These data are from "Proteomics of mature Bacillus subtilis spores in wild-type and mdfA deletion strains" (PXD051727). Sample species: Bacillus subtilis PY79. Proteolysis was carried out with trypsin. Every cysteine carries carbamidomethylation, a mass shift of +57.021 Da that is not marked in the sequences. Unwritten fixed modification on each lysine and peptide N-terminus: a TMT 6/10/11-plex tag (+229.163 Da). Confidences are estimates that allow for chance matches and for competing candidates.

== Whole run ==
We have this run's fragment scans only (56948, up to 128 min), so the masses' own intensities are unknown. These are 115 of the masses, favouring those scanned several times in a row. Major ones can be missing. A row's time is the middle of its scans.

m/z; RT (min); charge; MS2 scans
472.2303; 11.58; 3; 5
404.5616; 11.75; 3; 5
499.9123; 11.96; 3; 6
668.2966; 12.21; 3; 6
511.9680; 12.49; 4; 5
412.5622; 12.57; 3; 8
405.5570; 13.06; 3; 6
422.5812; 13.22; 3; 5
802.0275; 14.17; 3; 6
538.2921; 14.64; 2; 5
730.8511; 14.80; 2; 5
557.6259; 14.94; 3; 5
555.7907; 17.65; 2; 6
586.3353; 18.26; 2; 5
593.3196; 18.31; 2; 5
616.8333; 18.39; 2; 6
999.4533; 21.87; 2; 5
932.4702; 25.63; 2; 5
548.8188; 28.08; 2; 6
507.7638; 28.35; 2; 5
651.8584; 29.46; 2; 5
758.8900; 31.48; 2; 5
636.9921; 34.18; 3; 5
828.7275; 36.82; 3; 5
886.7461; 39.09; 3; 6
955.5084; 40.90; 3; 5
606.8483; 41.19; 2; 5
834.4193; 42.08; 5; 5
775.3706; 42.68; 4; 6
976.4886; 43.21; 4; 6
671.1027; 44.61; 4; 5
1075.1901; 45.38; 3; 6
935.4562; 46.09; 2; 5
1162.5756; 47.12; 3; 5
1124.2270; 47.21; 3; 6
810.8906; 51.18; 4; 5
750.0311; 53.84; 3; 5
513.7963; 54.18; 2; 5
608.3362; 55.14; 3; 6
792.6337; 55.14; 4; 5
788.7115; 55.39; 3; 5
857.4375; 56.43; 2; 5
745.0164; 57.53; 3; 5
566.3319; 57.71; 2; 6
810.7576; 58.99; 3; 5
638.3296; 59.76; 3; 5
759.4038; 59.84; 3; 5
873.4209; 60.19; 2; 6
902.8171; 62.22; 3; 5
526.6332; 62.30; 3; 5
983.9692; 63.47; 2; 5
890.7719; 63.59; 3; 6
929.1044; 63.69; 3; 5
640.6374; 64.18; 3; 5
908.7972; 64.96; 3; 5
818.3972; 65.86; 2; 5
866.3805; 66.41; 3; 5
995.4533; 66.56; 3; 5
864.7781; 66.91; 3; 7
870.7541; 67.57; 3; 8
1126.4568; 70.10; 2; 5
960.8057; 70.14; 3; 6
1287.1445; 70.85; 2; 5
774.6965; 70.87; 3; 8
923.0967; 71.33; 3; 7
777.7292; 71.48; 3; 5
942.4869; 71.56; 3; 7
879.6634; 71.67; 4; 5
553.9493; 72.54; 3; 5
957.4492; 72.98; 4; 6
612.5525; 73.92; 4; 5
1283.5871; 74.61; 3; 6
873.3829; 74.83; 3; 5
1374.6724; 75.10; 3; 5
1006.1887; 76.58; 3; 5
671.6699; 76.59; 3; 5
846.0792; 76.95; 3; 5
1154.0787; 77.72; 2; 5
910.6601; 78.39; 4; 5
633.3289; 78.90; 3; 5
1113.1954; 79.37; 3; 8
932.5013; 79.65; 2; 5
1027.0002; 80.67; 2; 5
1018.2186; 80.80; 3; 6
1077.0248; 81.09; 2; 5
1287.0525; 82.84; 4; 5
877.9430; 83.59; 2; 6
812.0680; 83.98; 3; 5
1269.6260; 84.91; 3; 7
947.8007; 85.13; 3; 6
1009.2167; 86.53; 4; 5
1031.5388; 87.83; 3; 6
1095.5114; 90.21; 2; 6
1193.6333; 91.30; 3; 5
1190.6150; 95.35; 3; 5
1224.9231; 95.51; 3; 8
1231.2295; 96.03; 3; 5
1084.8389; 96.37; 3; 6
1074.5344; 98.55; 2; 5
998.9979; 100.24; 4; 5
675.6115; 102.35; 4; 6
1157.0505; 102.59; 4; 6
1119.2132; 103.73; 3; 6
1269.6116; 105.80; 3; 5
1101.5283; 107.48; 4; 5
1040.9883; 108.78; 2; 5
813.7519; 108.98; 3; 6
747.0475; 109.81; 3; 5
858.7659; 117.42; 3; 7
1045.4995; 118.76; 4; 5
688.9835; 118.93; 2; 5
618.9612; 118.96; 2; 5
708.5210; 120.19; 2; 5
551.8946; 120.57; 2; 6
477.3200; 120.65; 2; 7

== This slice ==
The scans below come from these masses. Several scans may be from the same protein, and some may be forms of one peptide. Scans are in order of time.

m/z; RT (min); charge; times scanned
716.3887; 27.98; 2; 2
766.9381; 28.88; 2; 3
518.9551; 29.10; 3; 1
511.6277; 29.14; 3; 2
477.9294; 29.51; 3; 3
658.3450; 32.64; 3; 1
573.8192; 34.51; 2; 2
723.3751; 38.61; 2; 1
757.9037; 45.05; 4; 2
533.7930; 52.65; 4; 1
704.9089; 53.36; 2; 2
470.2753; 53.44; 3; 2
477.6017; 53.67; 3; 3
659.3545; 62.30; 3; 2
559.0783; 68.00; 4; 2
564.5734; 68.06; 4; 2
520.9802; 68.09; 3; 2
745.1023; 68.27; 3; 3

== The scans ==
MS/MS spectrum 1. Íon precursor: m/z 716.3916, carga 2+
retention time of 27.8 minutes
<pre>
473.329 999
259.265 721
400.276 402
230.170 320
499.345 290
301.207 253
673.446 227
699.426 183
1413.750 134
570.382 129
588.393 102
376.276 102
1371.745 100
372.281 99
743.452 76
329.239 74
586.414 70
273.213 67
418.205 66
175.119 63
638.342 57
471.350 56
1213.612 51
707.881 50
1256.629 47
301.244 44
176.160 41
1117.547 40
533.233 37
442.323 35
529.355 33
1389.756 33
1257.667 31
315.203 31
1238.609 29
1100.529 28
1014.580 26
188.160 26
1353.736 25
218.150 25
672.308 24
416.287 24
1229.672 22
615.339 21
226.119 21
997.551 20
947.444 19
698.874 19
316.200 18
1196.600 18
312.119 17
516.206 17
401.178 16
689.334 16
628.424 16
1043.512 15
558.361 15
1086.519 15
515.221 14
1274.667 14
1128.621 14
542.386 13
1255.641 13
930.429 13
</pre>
Fragment matches:
175.119  y1 +R
418.205  y3 +NE
533.233  y4 +D
689.334  y5 +R
329.239  b1 +V
442.323  b2 +L
529.355  b3 +S
628.424  b4 +V
743.452  b5 +D
1014.580  b7 +RD
1128.621  b8 +N
1257.667  b9 +E
401.178  y3-NH3
515.221  y4-H2O
516.206  y4-NH3
672.308  y5-NH3
1086.519  y9-NH3
997.551  b7-NH3
301.244  a1
1229.672  a9
707.881  prec-NH3(2+)
230.170  intact tag
Putative peptide: VLSVDRDNER
Confidence: 90%

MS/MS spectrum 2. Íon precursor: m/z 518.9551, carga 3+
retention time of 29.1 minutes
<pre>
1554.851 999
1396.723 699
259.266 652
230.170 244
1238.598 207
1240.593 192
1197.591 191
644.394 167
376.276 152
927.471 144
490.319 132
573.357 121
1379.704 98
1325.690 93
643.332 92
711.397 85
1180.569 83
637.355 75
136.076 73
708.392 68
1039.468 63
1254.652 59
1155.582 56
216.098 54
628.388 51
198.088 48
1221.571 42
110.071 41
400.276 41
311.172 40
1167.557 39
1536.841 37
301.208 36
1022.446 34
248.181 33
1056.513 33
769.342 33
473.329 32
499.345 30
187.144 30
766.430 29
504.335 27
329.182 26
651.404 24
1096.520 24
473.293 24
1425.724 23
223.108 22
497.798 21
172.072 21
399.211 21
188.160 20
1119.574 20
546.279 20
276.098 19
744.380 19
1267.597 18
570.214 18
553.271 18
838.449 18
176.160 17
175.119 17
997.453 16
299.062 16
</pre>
Fragment matches:
376.276  y1 +K
490.319  y2 +N
927.471  y6
1056.513  y7 +E
1155.582  y8 +V
1254.652  y9 +V
301.208  b1 +A
400.276  b2 +V
499.345  b3 +V
628.388  b4 +E
473.293  y2-NH3
1554.851  prec
230.170  intact tag
Putative peptide: AVVESEQANK plus a sodium ion in place of a proton (+21.982 Da), site not determined
Confidence: 40%

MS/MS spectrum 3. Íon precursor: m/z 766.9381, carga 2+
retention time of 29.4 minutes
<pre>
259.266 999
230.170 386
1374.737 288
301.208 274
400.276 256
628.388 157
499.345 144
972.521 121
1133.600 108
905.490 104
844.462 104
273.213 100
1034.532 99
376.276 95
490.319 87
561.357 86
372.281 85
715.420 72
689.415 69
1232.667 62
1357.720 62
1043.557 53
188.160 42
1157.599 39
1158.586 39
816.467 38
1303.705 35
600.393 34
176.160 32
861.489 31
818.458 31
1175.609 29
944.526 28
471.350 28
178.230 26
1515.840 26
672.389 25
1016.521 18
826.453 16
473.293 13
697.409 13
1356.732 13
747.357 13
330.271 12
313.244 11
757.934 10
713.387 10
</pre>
Fragment matches:
376.276  y1 +K
490.319  y2 +N
561.357  y3 +A
689.415  y4 +Q
818.458  y5 +E
905.490  y6 +S
1034.532  y7 +E
1133.600  y8 +V
1232.667  y9 +V
301.208  b1 +A
400.276  b2 +V
499.345  b3 +V
628.388  b4 +E
715.420  b5 +S
844.462  b6 +E
972.521  b7 +Q
1043.557  b8 +A
1157.599  b9 +N
473.293  y2-NH3
672.389  y4-NH3
1016.521  y7-H2O
697.409  b5-H2O
826.453  b6-H2O
273.213  a1
372.281  a2
471.350  a3
600.393  a4
816.467  a6
944.526  a7
757.934  prec-H2O(2+)
230.170  intact tag
Putative peptide: AVVESEQANK
Confidence: 99%

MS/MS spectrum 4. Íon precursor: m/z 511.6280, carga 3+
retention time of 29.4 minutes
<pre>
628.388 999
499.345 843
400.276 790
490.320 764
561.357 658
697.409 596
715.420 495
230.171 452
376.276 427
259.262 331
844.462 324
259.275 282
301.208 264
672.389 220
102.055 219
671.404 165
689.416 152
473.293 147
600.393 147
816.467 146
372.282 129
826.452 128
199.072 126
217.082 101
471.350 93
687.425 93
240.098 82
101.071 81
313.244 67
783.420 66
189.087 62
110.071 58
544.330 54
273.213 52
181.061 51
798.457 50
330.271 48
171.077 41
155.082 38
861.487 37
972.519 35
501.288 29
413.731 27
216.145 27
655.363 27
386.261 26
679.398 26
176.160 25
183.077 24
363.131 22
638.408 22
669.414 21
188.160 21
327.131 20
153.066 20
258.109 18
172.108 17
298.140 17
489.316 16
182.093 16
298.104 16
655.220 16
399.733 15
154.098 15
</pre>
Same neutral mass as scan 3, at another charge and at about the same time. Shared peaks include scan 3's b4, b5, b6, b7, y1, y2, y3 and y4.
Fragment matches:
376.276  y1 +K
490.320  y2 +N
561.357  y3 +A
689.416  y4 +Q
301.208  b1 +A
400.276  b2 +V
499.345  b3 +V
628.388  b4 +E
715.420  b5 +S
844.462  b6 +E
972.519  b7 +Q
473.293  y2-NH3
544.330  y3-NH3
671.404  y4-H2O
672.389  y4-NH3
697.409  b5-H2O
826.452  b6-H2O
273.213  a1
372.282  a2
471.350  a3
600.393  a4
687.425  a5
816.467  a6
189.087  internal-ES-CO
199.072  internal-ES-H2O
217.082  internal-ES
240.098  internal-EQ-H2O
258.109  internal-EQ
101.071  immonium Q
102.055  immonium E
230.171  intact tag
Putative peptide: AVVESEQANK
Confidence: 99%

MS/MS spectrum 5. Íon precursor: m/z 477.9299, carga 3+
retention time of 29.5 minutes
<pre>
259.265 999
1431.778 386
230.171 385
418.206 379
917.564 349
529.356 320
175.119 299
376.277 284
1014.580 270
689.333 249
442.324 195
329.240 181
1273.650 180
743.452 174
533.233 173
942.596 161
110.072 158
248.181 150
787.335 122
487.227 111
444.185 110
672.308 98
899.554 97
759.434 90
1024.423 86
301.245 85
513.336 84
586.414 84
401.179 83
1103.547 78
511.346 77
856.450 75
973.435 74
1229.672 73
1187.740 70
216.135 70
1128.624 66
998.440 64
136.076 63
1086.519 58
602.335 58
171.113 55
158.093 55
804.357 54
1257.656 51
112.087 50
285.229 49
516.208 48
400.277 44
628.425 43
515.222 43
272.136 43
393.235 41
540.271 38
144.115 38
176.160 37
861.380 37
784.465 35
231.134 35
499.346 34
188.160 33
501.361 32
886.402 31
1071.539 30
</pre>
Same neutral mass as scan 1, in a different charge state, but 2 min later. Recurring here: scan 1's b5, b7, b8, b9, y1, y3, y4 and y5.
Fragment matches:
175.119  y1 +R
418.206  y3 +NE
533.233  y4 +D
689.333  y5 +R
804.357  y6 +D
1103.547  y9 +LSV
329.240  b1 +V
442.324  b2 +L
529.356  b3 +S
628.425  b4 +V
743.452  b5 +D
899.554  b6 +R
1014.580  b7 +D
1128.624  b8 +N
1257.656  b9 +E
158.093  y1-NH3
401.179  y3-NH3
515.222  y4-H2O
516.208  y4-NH3
672.308  y5-NH3
787.335  y6-NH3
886.402  y7-NH3
973.435  y8-NH3
1086.519  y9-NH3
511.346  b3-H2O
301.245  a1
501.361  a3
1229.672  a9
1431.778  prec
272.136  internal-DR
112.087  immonium R-NH3
230.171  intact tag
Putative peptide: VLSVDRDNER
Confidence: 99%

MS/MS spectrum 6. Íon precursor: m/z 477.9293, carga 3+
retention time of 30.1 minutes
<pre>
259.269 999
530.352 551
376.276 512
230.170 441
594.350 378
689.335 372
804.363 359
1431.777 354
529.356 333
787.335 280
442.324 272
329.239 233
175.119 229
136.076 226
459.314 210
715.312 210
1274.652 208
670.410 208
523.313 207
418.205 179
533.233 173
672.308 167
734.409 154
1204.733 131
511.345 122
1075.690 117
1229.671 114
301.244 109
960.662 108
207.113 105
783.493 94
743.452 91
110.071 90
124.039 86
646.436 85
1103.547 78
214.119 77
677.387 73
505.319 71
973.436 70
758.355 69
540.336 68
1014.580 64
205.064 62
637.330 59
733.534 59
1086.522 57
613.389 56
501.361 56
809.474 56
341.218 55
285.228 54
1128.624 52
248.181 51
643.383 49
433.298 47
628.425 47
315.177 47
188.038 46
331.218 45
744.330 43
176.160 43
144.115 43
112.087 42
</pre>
The same precursor as scan 5. Recurring here: that scan's b7, b8, y1, y3, y4, y5, y6 and y9.
Fragment matches:
175.119  y1 +R
418.205  y3 +NE
533.233  y4 +D
689.335  y5 +R
804.363  y6 +D
1103.547  y9 +LSV
329.239  b1 +V
442.324  b2 +L
529.356  b3 +S
628.425  b4 +V
743.452  b5 +D
1014.580  b7 +RD
1128.624  b8 +N
672.308  y5-NH3
787.335  y6-NH3
973.436  y8-NH3
1086.522  y9-NH3
511.345  b3-H2O
301.244  a1
501.361  a3
1431.777  prec
112.087  immonium R-NH3
230.170  intact tag
Putative peptide: VLSVDRDNER
Confidence: 99%

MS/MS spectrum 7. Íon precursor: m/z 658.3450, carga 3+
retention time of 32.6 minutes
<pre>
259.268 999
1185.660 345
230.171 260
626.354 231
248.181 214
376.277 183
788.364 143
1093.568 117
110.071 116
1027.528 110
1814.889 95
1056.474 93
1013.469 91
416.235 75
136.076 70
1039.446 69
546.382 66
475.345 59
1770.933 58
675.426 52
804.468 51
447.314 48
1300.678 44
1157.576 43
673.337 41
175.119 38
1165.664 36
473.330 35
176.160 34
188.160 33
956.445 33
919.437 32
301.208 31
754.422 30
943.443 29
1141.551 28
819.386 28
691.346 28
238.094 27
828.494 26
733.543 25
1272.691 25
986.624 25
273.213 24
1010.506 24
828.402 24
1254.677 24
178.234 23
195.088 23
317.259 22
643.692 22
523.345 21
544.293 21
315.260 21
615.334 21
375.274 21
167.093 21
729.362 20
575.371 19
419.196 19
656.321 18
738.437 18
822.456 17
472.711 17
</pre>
Fragment matches:
376.277  y1 +K
447.314  y2 +A
575.371  y3 +Q
738.437  y4 +Y
1185.660  y7 +YRQ
1300.678  y8 +D
301.208  b1 +A
416.235  b2 +D
544.293  b3 +Q
673.337  b4 +E
788.364  b5 +D
828.402  y11-NH3(2+)
273.213  a1
136.076  immonium Y
230.171  intact tag
Putative peptide: ADQEDYRQYQAK
Confidence: 99%

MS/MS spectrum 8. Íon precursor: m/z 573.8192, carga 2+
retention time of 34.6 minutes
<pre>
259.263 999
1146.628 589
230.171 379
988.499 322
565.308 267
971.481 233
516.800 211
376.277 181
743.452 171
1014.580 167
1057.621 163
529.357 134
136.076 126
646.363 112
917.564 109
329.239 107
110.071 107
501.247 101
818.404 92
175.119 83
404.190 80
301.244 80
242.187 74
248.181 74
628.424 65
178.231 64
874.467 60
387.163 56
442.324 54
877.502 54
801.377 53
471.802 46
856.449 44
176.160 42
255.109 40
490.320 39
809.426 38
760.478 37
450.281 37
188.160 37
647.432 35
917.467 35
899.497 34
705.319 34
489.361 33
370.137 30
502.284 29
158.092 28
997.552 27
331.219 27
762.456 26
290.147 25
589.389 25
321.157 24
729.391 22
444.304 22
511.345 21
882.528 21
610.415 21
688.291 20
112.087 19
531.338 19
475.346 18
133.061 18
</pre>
Compared with scan 6, this peptide measures about 285.14 Da lighter. Recurring here: that scan's b1, b2, b3, b4, b5 and b7. Moved by the same mass: that scan's y3 to 133.061 (y1 here), y5 to 404.190 (y3 here), y9 to 818.404 (y7 here).
Fragment matches:
133.061  y1 +N
404.190  y3 +RD
705.319  y6 +SVD
818.404  y7 +L
329.239  b1 +V
442.324  b2 +L
529.357  b3 +S
628.424  b4 +V
743.452  b5 +D
450.281  b6(2+) +R
1014.580  b7 +D
387.163  y3-NH3
688.291  y6-NH3
801.377  y7-NH3
511.345  b3-H2O
610.415  b4-H2O
882.528  b6-NH3
997.552  b7-NH3
301.244  a1
565.308  prec-NH3(2+)
1146.628  prec
112.087  immonium R-NH3
230.171  intact tag
Putative peptide: VLSVDRDN
Confidence: 99%

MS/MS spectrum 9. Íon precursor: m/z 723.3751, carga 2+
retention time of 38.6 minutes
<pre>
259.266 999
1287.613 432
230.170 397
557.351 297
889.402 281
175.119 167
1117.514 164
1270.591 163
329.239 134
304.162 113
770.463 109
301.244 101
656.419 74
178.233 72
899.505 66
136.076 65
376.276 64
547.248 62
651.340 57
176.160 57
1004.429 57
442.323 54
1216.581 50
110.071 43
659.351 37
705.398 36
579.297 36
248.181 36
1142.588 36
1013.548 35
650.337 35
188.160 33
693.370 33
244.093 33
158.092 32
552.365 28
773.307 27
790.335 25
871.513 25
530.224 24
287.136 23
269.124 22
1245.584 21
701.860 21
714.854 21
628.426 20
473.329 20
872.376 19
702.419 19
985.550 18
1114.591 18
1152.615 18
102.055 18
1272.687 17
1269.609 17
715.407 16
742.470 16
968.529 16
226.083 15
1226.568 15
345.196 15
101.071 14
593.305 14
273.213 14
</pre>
Fragment matches:
175.119  y1 +R
304.162  y2 +E
547.248  y4 +NE
790.335  y6 +NE
889.402  y7 +V
1004.429  y8 +D
1117.514  y9 +L
329.239  b1 +V
442.323  b2 +L
557.351  b3 +D
656.419  b4 +V
770.463  b5 +N
899.505  b6 +E
1013.548  b7 +N
1142.588  b8 +E
158.092  y1-NH3
287.136  y2-NH3
530.224  y4-NH3
773.307  y6-NH3
872.376  y7-NH3
301.244  a1
628.426  a4
742.470  a5
871.513  a6
985.550  a7
1114.591  a8
102.055  immonium E
230.170  intact tag
Putative peptide: VLDVNENEER
Confidence: 99%

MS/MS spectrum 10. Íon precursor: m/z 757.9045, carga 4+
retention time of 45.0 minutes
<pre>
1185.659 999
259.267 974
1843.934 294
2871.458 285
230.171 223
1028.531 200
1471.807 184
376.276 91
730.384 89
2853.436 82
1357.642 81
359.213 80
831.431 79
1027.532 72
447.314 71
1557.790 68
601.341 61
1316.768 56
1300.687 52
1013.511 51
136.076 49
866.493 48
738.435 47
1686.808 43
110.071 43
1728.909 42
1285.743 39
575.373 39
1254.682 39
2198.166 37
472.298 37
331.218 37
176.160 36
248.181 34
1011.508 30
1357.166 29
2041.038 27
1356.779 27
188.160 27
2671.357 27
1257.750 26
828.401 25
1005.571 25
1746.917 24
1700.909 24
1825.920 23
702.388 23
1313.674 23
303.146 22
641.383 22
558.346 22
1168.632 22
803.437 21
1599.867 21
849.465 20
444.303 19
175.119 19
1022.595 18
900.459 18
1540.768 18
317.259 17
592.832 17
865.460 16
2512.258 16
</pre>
Compared with scan 7, this peptide measures about 1055.58 Da heavier. The peaks in common include that scan's y1, y2, y3, y4, y7 and y8. Shifted by that mass: scan 7's b1 to 1356.779 (b8 here), b2 to 1471.807 (b9 here), b3 to 1599.867 (b10 here), b4 to 1728.909 (b11 here), b5 to 1843.934 (b12 here).
Fragment matches:
376.276  y1 +K
447.314  y2 +A
575.373  y3 +Q
738.435  y4 +Y
866.493  y5 +Q
1022.595  y6 +R
1185.659  y7 +Y
1300.687  y8 +D
1557.790  y10 +QE
2198.166  y14
359.213  b1 +E
472.298  b2 +L
601.341  b3 +E
730.384  b4 +E
831.431  b5 +T
1285.743  b7 +PK
1356.779  b8 +A
1471.807  b9 +D
1599.867  b10 +Q
1728.909  b11 +E
1843.934  b12 +D
558.346  y3-NH3
849.465  y5-NH3
1005.571  y6-NH3
1168.632  y7-NH3
1540.768  y10-NH3
828.401  y11-NH3(2+)
1825.920  b12-H2O
331.218  a1
444.303  a2
702.388  a4
803.437  a5
1257.750  a7
1700.909  a11
641.383  internal-PKAD
136.076  immonium Y
230.171  intact tag
Putative peptide: ELEETPKADQEDYRQYQAK
Confidence: 99%

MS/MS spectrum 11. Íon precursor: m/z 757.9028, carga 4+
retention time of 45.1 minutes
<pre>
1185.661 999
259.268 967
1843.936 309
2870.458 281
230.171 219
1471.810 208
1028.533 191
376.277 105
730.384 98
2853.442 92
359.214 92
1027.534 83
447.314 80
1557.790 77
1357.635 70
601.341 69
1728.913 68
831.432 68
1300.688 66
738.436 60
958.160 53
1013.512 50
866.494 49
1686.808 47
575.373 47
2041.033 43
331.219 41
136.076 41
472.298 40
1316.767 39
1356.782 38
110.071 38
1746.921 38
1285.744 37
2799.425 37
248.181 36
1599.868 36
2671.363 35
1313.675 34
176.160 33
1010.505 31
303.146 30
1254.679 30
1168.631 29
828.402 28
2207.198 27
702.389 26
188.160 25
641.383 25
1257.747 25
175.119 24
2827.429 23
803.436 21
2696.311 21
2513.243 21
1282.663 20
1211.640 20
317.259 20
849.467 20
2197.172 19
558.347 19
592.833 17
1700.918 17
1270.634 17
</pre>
The same precursor as scan 10 and at about the same time. The peaks in common include scan 10's y1, y2, y3, y4, y5, y7, y8 and y10.
Fragment matches:
376.277  y1 +K
447.314  y2 +A
575.373  y3 +Q
738.436  y4 +Y
866.494  y5 +Q
1185.661  y7 +YR
1300.688  y8 +D
1557.790  y10 +QE
359.214  b1 +E
472.298  b2 +L
601.341  b3 +E
730.384  b4 +E
831.432  b5 +T
1285.744  b7 +PK
1356.782  b8 +A
1471.810  b9 +D
1599.868  b10 +Q
1728.913  b11 +E
1843.936  b12 +D
558.347  y3-NH3
849.467  y5-NH3
1168.631  y7-NH3
828.402  y11-NH3(2+)
1270.634  y17-NH3(2+)
331.219  a1
702.389  a4
803.436  a5
1257.747  a7
1700.918  a11
641.383  internal-PKAD
136.076  immonium Y
230.171  intact tag
Putative peptide: ELEETPKADQEDYRQYQAK
Confidence: 99%

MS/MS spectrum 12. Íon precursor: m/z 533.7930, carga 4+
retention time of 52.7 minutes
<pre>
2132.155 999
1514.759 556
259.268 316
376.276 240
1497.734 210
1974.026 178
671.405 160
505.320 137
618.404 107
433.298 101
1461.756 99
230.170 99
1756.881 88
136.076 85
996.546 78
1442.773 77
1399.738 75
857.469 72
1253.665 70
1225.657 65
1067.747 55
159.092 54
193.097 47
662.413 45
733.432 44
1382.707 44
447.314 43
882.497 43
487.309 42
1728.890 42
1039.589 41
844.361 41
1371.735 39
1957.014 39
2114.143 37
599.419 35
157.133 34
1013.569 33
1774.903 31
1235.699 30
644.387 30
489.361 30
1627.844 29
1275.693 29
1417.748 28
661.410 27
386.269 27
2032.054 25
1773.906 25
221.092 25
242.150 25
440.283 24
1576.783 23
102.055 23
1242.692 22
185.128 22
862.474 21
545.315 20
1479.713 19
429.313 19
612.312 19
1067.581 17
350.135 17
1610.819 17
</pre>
Fragment matches:
376.276  y1 +K
505.320  y2 +E
618.404  y3 +L
733.432  y4 +D
862.474  y5 +E
1275.693  y8 +RAW
1461.756  y10 +AD
1576.783  y11 +D
386.269  b1 +R
671.405  b4 +AVD
857.469  b6 +AD
1013.569  b7 +R
1399.738  b10 +AWE
1514.759  b11 +D
1627.844  b12 +L
1756.881  b13 +E
487.309  y2-H2O
1728.890  y13-H2O
440.283  b2-NH3
996.546  b7-NH3
1067.581  b8-NH3
1253.665  b9-NH3
1382.707  b10-NH3
1497.734  b11-NH3
1610.819  b12-NH3
429.313  a2
1371.735  a10
2132.155  prec
102.055  immonium E
159.092  immonium W
230.170  intact tag
Putative peptide: RAVDADRAWEDLEK
Confidence: 99%

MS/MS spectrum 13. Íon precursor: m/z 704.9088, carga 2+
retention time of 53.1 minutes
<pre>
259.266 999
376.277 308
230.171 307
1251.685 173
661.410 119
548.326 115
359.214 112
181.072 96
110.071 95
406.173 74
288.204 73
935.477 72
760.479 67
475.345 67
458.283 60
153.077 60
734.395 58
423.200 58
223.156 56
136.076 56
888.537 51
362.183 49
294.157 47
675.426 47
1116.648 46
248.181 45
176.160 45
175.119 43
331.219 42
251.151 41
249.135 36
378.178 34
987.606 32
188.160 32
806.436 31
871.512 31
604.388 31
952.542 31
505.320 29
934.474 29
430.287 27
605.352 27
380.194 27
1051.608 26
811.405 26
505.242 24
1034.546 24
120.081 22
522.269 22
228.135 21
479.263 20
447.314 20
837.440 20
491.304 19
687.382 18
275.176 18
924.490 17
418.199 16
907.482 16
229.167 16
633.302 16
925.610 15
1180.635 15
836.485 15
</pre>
Fragment matches:
376.277  y1 +K
475.345  y2 +V
604.388  y3 +E
675.426  y4 +A
359.214  b1 +E
458.283  b2 +V
605.352  b3 +F
734.395  b4 +E
934.474  b6 +AE
331.219  a1
430.287  a2
120.081  immonium F
230.171  intact tag
Putative peptide: EVFEAEVK
Confidence: 99%

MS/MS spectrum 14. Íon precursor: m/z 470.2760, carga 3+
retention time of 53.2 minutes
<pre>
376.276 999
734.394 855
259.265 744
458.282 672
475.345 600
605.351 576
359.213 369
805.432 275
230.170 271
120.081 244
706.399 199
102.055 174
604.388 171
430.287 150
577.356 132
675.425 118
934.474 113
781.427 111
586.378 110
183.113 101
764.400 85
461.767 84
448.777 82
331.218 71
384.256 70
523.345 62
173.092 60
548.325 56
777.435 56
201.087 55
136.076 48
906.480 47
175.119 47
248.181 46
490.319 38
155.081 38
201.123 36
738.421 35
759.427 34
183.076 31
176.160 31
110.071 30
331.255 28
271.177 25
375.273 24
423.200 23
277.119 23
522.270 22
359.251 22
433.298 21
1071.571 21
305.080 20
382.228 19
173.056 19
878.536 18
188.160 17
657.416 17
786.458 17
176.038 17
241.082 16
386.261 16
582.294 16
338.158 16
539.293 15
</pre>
Same neutral mass as scan 13, at another charge and at about the same time. Shared peaks include that scan's b2, b3, b4, b6, y1, y2, y3 and y4.
Fragment matches:
376.276  y1 +K
475.345  y2 +V
604.388  y3 +E
675.425  y4 +A
359.213  b1 +E
458.282  b2 +V
605.351  b3 +F
734.394  b4 +E
805.432  b5 +A
934.474  b6 +E
359.251  y1-NH3
586.378  y3-H2O
657.416  y4-H2O
786.458  y5-H2O
331.218  a1
430.287  a2
577.356  a3
706.399  a4
777.435  a5
906.480  a6
173.092  internal-EA-CO
183.076  internal-EA-H2O
201.087  internal-EA
277.119  internal-FE
102.055  immonium E
120.081  immonium F
230.170  intact tag
Putative peptide: EVFEAEVK
Confidence: 99%

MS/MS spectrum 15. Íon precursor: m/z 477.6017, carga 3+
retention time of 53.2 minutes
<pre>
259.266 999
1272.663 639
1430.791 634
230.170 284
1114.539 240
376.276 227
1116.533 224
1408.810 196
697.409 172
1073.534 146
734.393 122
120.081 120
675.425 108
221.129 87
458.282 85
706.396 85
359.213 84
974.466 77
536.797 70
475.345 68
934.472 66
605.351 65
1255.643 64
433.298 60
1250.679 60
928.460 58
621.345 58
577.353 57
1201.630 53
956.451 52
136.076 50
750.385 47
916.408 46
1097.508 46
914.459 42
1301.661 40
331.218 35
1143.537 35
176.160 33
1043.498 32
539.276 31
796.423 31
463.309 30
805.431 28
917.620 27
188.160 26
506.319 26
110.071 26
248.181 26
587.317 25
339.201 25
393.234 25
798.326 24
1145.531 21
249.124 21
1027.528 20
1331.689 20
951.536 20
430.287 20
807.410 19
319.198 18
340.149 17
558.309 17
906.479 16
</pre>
Relative to scan 14, this peptide measures about 21.98 Da heavier. Recurring here: scan 14's b1, b2, b3, b4, b5, y1 and y2. Moved by the same mass: scan 14's b6 to 956.451, y4 to 697.409.
Fragment matches:
376.276  y1 +K
475.345  y2 +V
697.409  y4 +AE[+21.9819]
536.797  y7(2+) +VFE
359.213  b1 +E
458.282  b2 +V
605.351  b3 +F
734.393  b4 +E
805.431  b5 +A
956.451  b6 +E[+21.9819]
331.218  a1
430.287  a2
577.353  a3
706.396  a4
928.460  a6
1430.791  prec
120.081  immonium F
230.170  intact tag
Putative peptide: EVFEAEVK + a sodium ion in place of a proton (+21.982 Da) (site open)
Confidence: 90%

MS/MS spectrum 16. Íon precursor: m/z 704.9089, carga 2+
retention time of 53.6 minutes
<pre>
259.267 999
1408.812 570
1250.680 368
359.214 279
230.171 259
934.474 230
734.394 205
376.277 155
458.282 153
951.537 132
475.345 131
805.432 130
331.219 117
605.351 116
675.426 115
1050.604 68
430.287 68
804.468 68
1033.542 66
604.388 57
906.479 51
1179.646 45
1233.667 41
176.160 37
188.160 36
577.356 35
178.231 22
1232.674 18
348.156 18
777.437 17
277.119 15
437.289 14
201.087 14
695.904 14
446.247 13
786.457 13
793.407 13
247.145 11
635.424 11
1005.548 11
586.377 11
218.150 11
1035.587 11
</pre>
The same precursor as scan 13. The peaks in common include that scan's b2, b3, b4, b6, y1, y2, y3 and y4.
Fragment matches:
376.277  y1 +K
475.345  y2 +V
604.388  y3 +E
675.426  y4 +A
804.468  y5 +E
951.537  y6 +F
1050.604  y7 +V
359.214  b1 +E
458.282  b2 +V
605.351  b3 +F
734.394  b4 +E
805.432  b5 +A
934.474  b6 +E
1033.542  b7 +V
586.377  y3-H2O
786.457  y5-H2O
331.219  a1
430.287  a2
577.356  a3
777.437  a5
906.479  a6
1005.548  a7
695.904  prec-H2O(2+)
1408.812  prec
201.087  internal-EA
247.145  internal-VF
277.119  internal-FE
348.156  internal-FEA
230.171  intact tag
Putative peptide: EVFEAEVK
Confidence: 99%

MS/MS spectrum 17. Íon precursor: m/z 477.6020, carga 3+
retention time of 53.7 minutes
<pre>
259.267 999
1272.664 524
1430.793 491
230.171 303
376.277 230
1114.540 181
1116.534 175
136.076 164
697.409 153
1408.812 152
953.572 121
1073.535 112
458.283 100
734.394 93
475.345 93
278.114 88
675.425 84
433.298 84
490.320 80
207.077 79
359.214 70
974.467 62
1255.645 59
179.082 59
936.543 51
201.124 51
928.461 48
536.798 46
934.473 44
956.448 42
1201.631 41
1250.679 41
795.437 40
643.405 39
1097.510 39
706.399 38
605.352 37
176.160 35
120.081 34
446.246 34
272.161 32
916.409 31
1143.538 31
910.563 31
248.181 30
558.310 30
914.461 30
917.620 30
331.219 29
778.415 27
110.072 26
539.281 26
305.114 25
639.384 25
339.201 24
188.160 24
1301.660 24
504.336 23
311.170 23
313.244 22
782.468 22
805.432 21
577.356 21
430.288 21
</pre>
Same precursor as scan 15 and at about the same time. Recurring here: that scan's b3, b4, b5, b6, y1, y2, y4 and y7(2+).
Fragment matches:
376.277  y1 +K
475.345  y2 +V
697.409  y4 +AE[+21.9819]
536.798  y7(2+) +VFE
359.214  b1 +E
458.283  b2 +V
605.352  b3 +F
734.394  b4 +E
805.432  b5 +A
956.448  b6 +E[+21.9819]
331.219  a1
430.288  a2
577.356  a3
706.399  a4
928.461  a6
1430.793  prec
120.081  immonium F
230.171  intact tag
Putative peptide: EVFEAEVK, carrying a sodium ion in place of a proton (+21.982 Da) at an undetermined site
Confidence: 90%

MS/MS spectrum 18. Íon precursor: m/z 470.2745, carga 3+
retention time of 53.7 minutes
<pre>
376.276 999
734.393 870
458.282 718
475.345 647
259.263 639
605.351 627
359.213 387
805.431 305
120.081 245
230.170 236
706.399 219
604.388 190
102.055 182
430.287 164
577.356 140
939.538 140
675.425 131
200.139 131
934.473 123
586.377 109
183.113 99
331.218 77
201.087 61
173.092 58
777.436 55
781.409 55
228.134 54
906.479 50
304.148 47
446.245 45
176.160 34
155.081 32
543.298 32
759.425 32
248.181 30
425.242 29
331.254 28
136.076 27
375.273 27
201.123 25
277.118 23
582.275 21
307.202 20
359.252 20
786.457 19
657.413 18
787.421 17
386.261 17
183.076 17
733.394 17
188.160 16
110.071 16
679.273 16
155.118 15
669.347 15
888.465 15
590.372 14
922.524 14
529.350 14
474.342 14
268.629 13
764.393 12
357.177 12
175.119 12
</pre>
Same neutral mass as scan 13, in a different charge state. Shared peaks include that scan's b2, b3, b4, b6, y1, y2, y3 and y4.
Fragment matches:
376.276  y1 +K
475.345  y2 +V
604.388  y3 +E
675.425  y4 +A
359.213  b1 +E
458.282  b2 +V
605.351  b3 +F
734.393  b4 +E
805.431  b5 +A
934.473  b6 +E
359.252  y1-NH3
586.377  y3-H2O
657.413  y4-H2O
786.457  y5-H2O
787.421  b5-H2O
331.218  a1
430.287  a2
577.356  a3
706.399  a4
777.436  a5
906.479  a6
173.092  internal-EA-CO
183.076  internal-EA-H2O
201.087  internal-EA
277.118  internal-FE
102.055  immonium E
120.081  immonium F
230.170  intact tag
Putative peptide: EVFEAEVK
Confidence: 99%

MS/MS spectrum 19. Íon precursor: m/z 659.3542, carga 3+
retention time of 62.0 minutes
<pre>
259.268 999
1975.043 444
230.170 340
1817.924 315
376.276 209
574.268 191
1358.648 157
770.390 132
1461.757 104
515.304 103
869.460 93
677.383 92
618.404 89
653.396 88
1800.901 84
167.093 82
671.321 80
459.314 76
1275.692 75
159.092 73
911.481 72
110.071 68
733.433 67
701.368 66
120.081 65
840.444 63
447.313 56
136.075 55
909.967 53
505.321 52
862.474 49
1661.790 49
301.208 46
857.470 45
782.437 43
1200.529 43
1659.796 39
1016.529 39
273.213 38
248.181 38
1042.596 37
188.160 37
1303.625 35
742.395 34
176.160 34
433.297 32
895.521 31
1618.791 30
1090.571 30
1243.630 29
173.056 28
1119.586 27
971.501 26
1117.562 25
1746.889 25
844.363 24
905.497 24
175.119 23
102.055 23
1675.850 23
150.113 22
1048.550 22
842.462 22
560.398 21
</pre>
Relative to scan 12, the neutral mass is about 156.10 Da lighter. Shared peaks include scan 12's y1, y2, y3, y4, y5, y8 and y10. Moved by the same mass: scan 12's b4 to 515.304 (b3 here), b6 to 701.368 (b5 here), b7 to 857.470 (b6 here), b10 to 1243.630 (b9 here), b11 to 1358.648 (b10 here).
Fragment matches:
376.276  y1 +K
505.321  y2 +E
618.404  y3 +L
733.433  y4 +D
862.474  y5 +E
1048.550  y6 +W
1119.586  y7 +A
1275.692  y8 +R
1461.757  y10 +AD
1675.850  y12 +VD
301.208  b1 +A
515.304  b3 +VD
701.368  b5 +AD
857.470  b6 +R
1243.630  b9 +AWE
1358.648  b10 +D
840.444  b6-NH3
911.481  b7-NH3
671.321  b10-NH3(2+)
273.213  a1
102.055  immonium E
159.092  immonium W
230.170  intact tag
Putative peptide: AVDADRAWEDLEK
Confidence: 99%

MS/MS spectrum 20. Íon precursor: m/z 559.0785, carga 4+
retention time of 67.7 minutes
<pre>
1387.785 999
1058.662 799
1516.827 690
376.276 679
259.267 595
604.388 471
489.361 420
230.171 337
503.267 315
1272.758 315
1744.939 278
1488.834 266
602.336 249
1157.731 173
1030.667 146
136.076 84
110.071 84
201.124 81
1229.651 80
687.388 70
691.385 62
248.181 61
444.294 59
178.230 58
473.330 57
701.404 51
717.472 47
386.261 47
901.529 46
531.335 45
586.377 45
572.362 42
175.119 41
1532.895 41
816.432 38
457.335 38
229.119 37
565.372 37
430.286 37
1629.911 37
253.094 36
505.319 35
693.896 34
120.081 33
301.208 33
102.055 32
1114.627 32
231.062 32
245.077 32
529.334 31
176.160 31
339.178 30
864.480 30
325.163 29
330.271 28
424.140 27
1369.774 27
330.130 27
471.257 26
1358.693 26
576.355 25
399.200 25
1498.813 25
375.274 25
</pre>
Fragment matches:
376.276  y1 +K
489.361  y2 +L
604.388  y3 +D
717.472  y4 +L
1532.895  y9
301.208  b1 +A
503.267  b3 +SD
602.336  b4 +V
701.404  b5 +V
1058.662  b6 +K
1157.731  b7 +V
1272.758  b8 +D
1387.785  b9 +D
1516.827  b10 +E
1629.911  b11 +L
1744.939  b12 +D
586.377  y3-H2O
1369.774  b9-H2O
1498.813  b10-H2O
1030.667  a6
1488.834  a10
201.124  internal-LD-CO
229.119  internal-LD
231.062  internal-DD
245.077  internal-DE
330.130  internal-VDD
457.335  internal-VK
572.362  internal-KVD
687.388  internal-KVDD
102.055  immonium E
230.171  intact tag
Putative peptide: ASDVVKVDDELDLK
Confidence: 99%

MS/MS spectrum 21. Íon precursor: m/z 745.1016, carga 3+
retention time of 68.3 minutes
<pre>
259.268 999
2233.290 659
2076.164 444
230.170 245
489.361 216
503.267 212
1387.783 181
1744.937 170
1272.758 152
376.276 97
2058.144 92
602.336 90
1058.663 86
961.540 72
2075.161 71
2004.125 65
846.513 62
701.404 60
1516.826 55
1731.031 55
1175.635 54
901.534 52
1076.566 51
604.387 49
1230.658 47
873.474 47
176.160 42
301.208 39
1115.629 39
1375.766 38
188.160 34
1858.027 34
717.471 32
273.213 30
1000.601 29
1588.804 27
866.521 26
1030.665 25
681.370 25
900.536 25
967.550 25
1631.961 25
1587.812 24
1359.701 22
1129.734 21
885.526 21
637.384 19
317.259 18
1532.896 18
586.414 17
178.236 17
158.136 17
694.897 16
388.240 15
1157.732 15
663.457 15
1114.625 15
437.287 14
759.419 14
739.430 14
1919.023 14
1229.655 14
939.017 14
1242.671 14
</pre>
The same neutral mass as scan 20, at another charge. Shared peaks include that scan's b9, b10, b12, y1, y2, y3, y4 and y9.
Fragment matches:
376.276  y1 +K
489.361  y2 +L
604.387  y3 +D
717.471  y4 +L
846.513  y5 +E
961.540  y6 +D
1076.566  y7 +D
1175.635  y8 +V
1532.896  y9 +K
1631.961  y10 +V
1731.031  y11 +V
301.208  b1 +A
388.240  b2 +S
503.267  b3 +D
602.336  b4 +V
701.404  b5 +V
1058.663  b6 +K
1157.732  b7 +V
1272.758  b8 +D
1387.783  b9 +D
1516.826  b10 +E
1744.937  b12 +LD
1858.027  b13 +L
273.213  a1
1030.665  a6
1129.734  a7
739.430  prec-NH3(3+)
2233.290  prec
230.170  intact tag
Putative peptide: ASDVVKVDDELDLK
Confidence: 99%

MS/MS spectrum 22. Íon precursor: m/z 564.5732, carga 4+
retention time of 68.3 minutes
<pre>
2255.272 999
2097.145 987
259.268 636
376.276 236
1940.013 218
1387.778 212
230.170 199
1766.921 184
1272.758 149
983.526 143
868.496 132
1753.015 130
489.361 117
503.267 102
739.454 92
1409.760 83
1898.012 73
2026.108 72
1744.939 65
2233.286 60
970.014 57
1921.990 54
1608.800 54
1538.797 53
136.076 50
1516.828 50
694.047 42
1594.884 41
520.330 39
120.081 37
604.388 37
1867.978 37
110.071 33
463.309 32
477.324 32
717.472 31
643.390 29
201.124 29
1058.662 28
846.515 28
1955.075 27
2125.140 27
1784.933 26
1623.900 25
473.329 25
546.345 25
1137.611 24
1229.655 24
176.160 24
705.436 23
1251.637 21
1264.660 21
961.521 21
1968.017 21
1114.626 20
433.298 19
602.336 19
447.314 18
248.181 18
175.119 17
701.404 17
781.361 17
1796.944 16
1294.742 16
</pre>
Relative to scan 20, this peptide measures about 21.98 Da heavier. The peaks in common include scan 20's b5, b6, b8, b9, y1, y2, y3 and y4. Shifted by that mass: scan 20's b10 to 1538.797, b12 to 1766.921.
Fragment matches:
376.276  y1 +K
489.361  y2 +L
604.388  y3 +D
717.472  y4 +L
868.496  y5 +E[+21.9819]
983.526  y6 +D
1753.015  y11
1955.075  y13 +SD
503.267  b3 +ASD
602.336  b4 +V
701.404  b5 +V
1058.662  b6 +K
1272.758  b8 +VD
1387.778  b9 +D
1538.797  b10 +E[+21.9819]
1766.921  b12 +LD
2255.272  prec
230.170  intact tag
Putative peptide: ASDVVKVDDELDLK plus a sodium ion in place of a proton (+21.982 Da), site not determined
Confidence: 90%

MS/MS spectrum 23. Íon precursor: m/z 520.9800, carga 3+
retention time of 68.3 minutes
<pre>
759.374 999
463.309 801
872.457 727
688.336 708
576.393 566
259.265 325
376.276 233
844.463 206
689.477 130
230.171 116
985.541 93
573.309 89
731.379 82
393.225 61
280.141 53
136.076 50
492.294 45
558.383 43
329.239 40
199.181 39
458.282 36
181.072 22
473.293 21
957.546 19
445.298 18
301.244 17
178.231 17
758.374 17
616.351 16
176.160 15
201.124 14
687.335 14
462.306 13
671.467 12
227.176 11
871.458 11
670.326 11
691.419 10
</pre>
Fragment matches:
376.276  y1 +K
463.309  y2 +S
576.393  y3 +L
689.477  y4 +I
329.239  b1 +V
458.282  b2 +E
573.309  b3 +D
688.336  b4 +D
759.374  b5 +A
872.457  b6 +L
985.541  b7 +I
445.298  y2-H2O
558.383  y3-H2O
671.467  y4-H2O
670.326  b4-H2O
301.244  a1
731.379  a5
844.463  a6
957.546  a7
199.181  internal-LI-CO
201.124  internal-LS
227.176  internal-LI
230.171  intact tag
Putative peptide: VEDDALILSK
Confidence: 99%

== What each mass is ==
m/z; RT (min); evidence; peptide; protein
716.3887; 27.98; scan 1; VLSVDRDNER; ypfD
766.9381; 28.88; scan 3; AVVESEQANK; ypfD
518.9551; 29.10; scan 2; AVVESEQANK + a sodium ion in place of a proton (+21.982 Da) (site open) (only a guess); ypfD, if the peptide is right
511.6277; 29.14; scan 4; AVVESEQANK; ypfD
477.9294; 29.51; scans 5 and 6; VLSVDRDNER; ypfD
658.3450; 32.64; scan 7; ADQEDYRQYQAK; ypfD
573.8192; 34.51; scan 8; VLSVDRDN; ypfD
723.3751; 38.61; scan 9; VLDVNENEER; ypfD
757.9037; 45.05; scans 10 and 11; ELEETPKADQEDYRQYQAK; ypfD
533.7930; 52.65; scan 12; RAVDADRAWEDLEK; ypfD
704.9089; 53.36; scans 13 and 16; EVFEAEVK; ypfD
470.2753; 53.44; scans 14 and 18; EVFEAEVK; ypfD
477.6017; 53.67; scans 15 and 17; EVFEAEVK, carrying a sodium ion in place of a proton (+21.982 Da) at an undetermined site; ypfD
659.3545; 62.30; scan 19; AVDADRAWEDLEK; ypfD
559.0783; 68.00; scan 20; ASDVVKVDDELDLK; ypfD
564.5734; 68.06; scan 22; ASDVVKVDDELDLK with a sodium ion in place of a proton (+21.982 Da) (unlocalised); ypfD
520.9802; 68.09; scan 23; VEDDALILSK; ypfD
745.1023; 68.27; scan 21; ASDVVKVDDELDLK; ypfD

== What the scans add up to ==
- Scans 1, 3, 4, 5, 6, 7, 8, 9, 10, 11, 12, 13, 14, 15, 16, 17, 18, 19, 20, 21, 22 and 23: 11 peptides of Small ribosomal subunit protein bS1 homolog (ypfD, P38494). These scans cover residues 57-70, 74-97, 103-110, 168-177, 241-250, 327-336 and 343-361 of its 382 residues. Scan 2 may belong here too.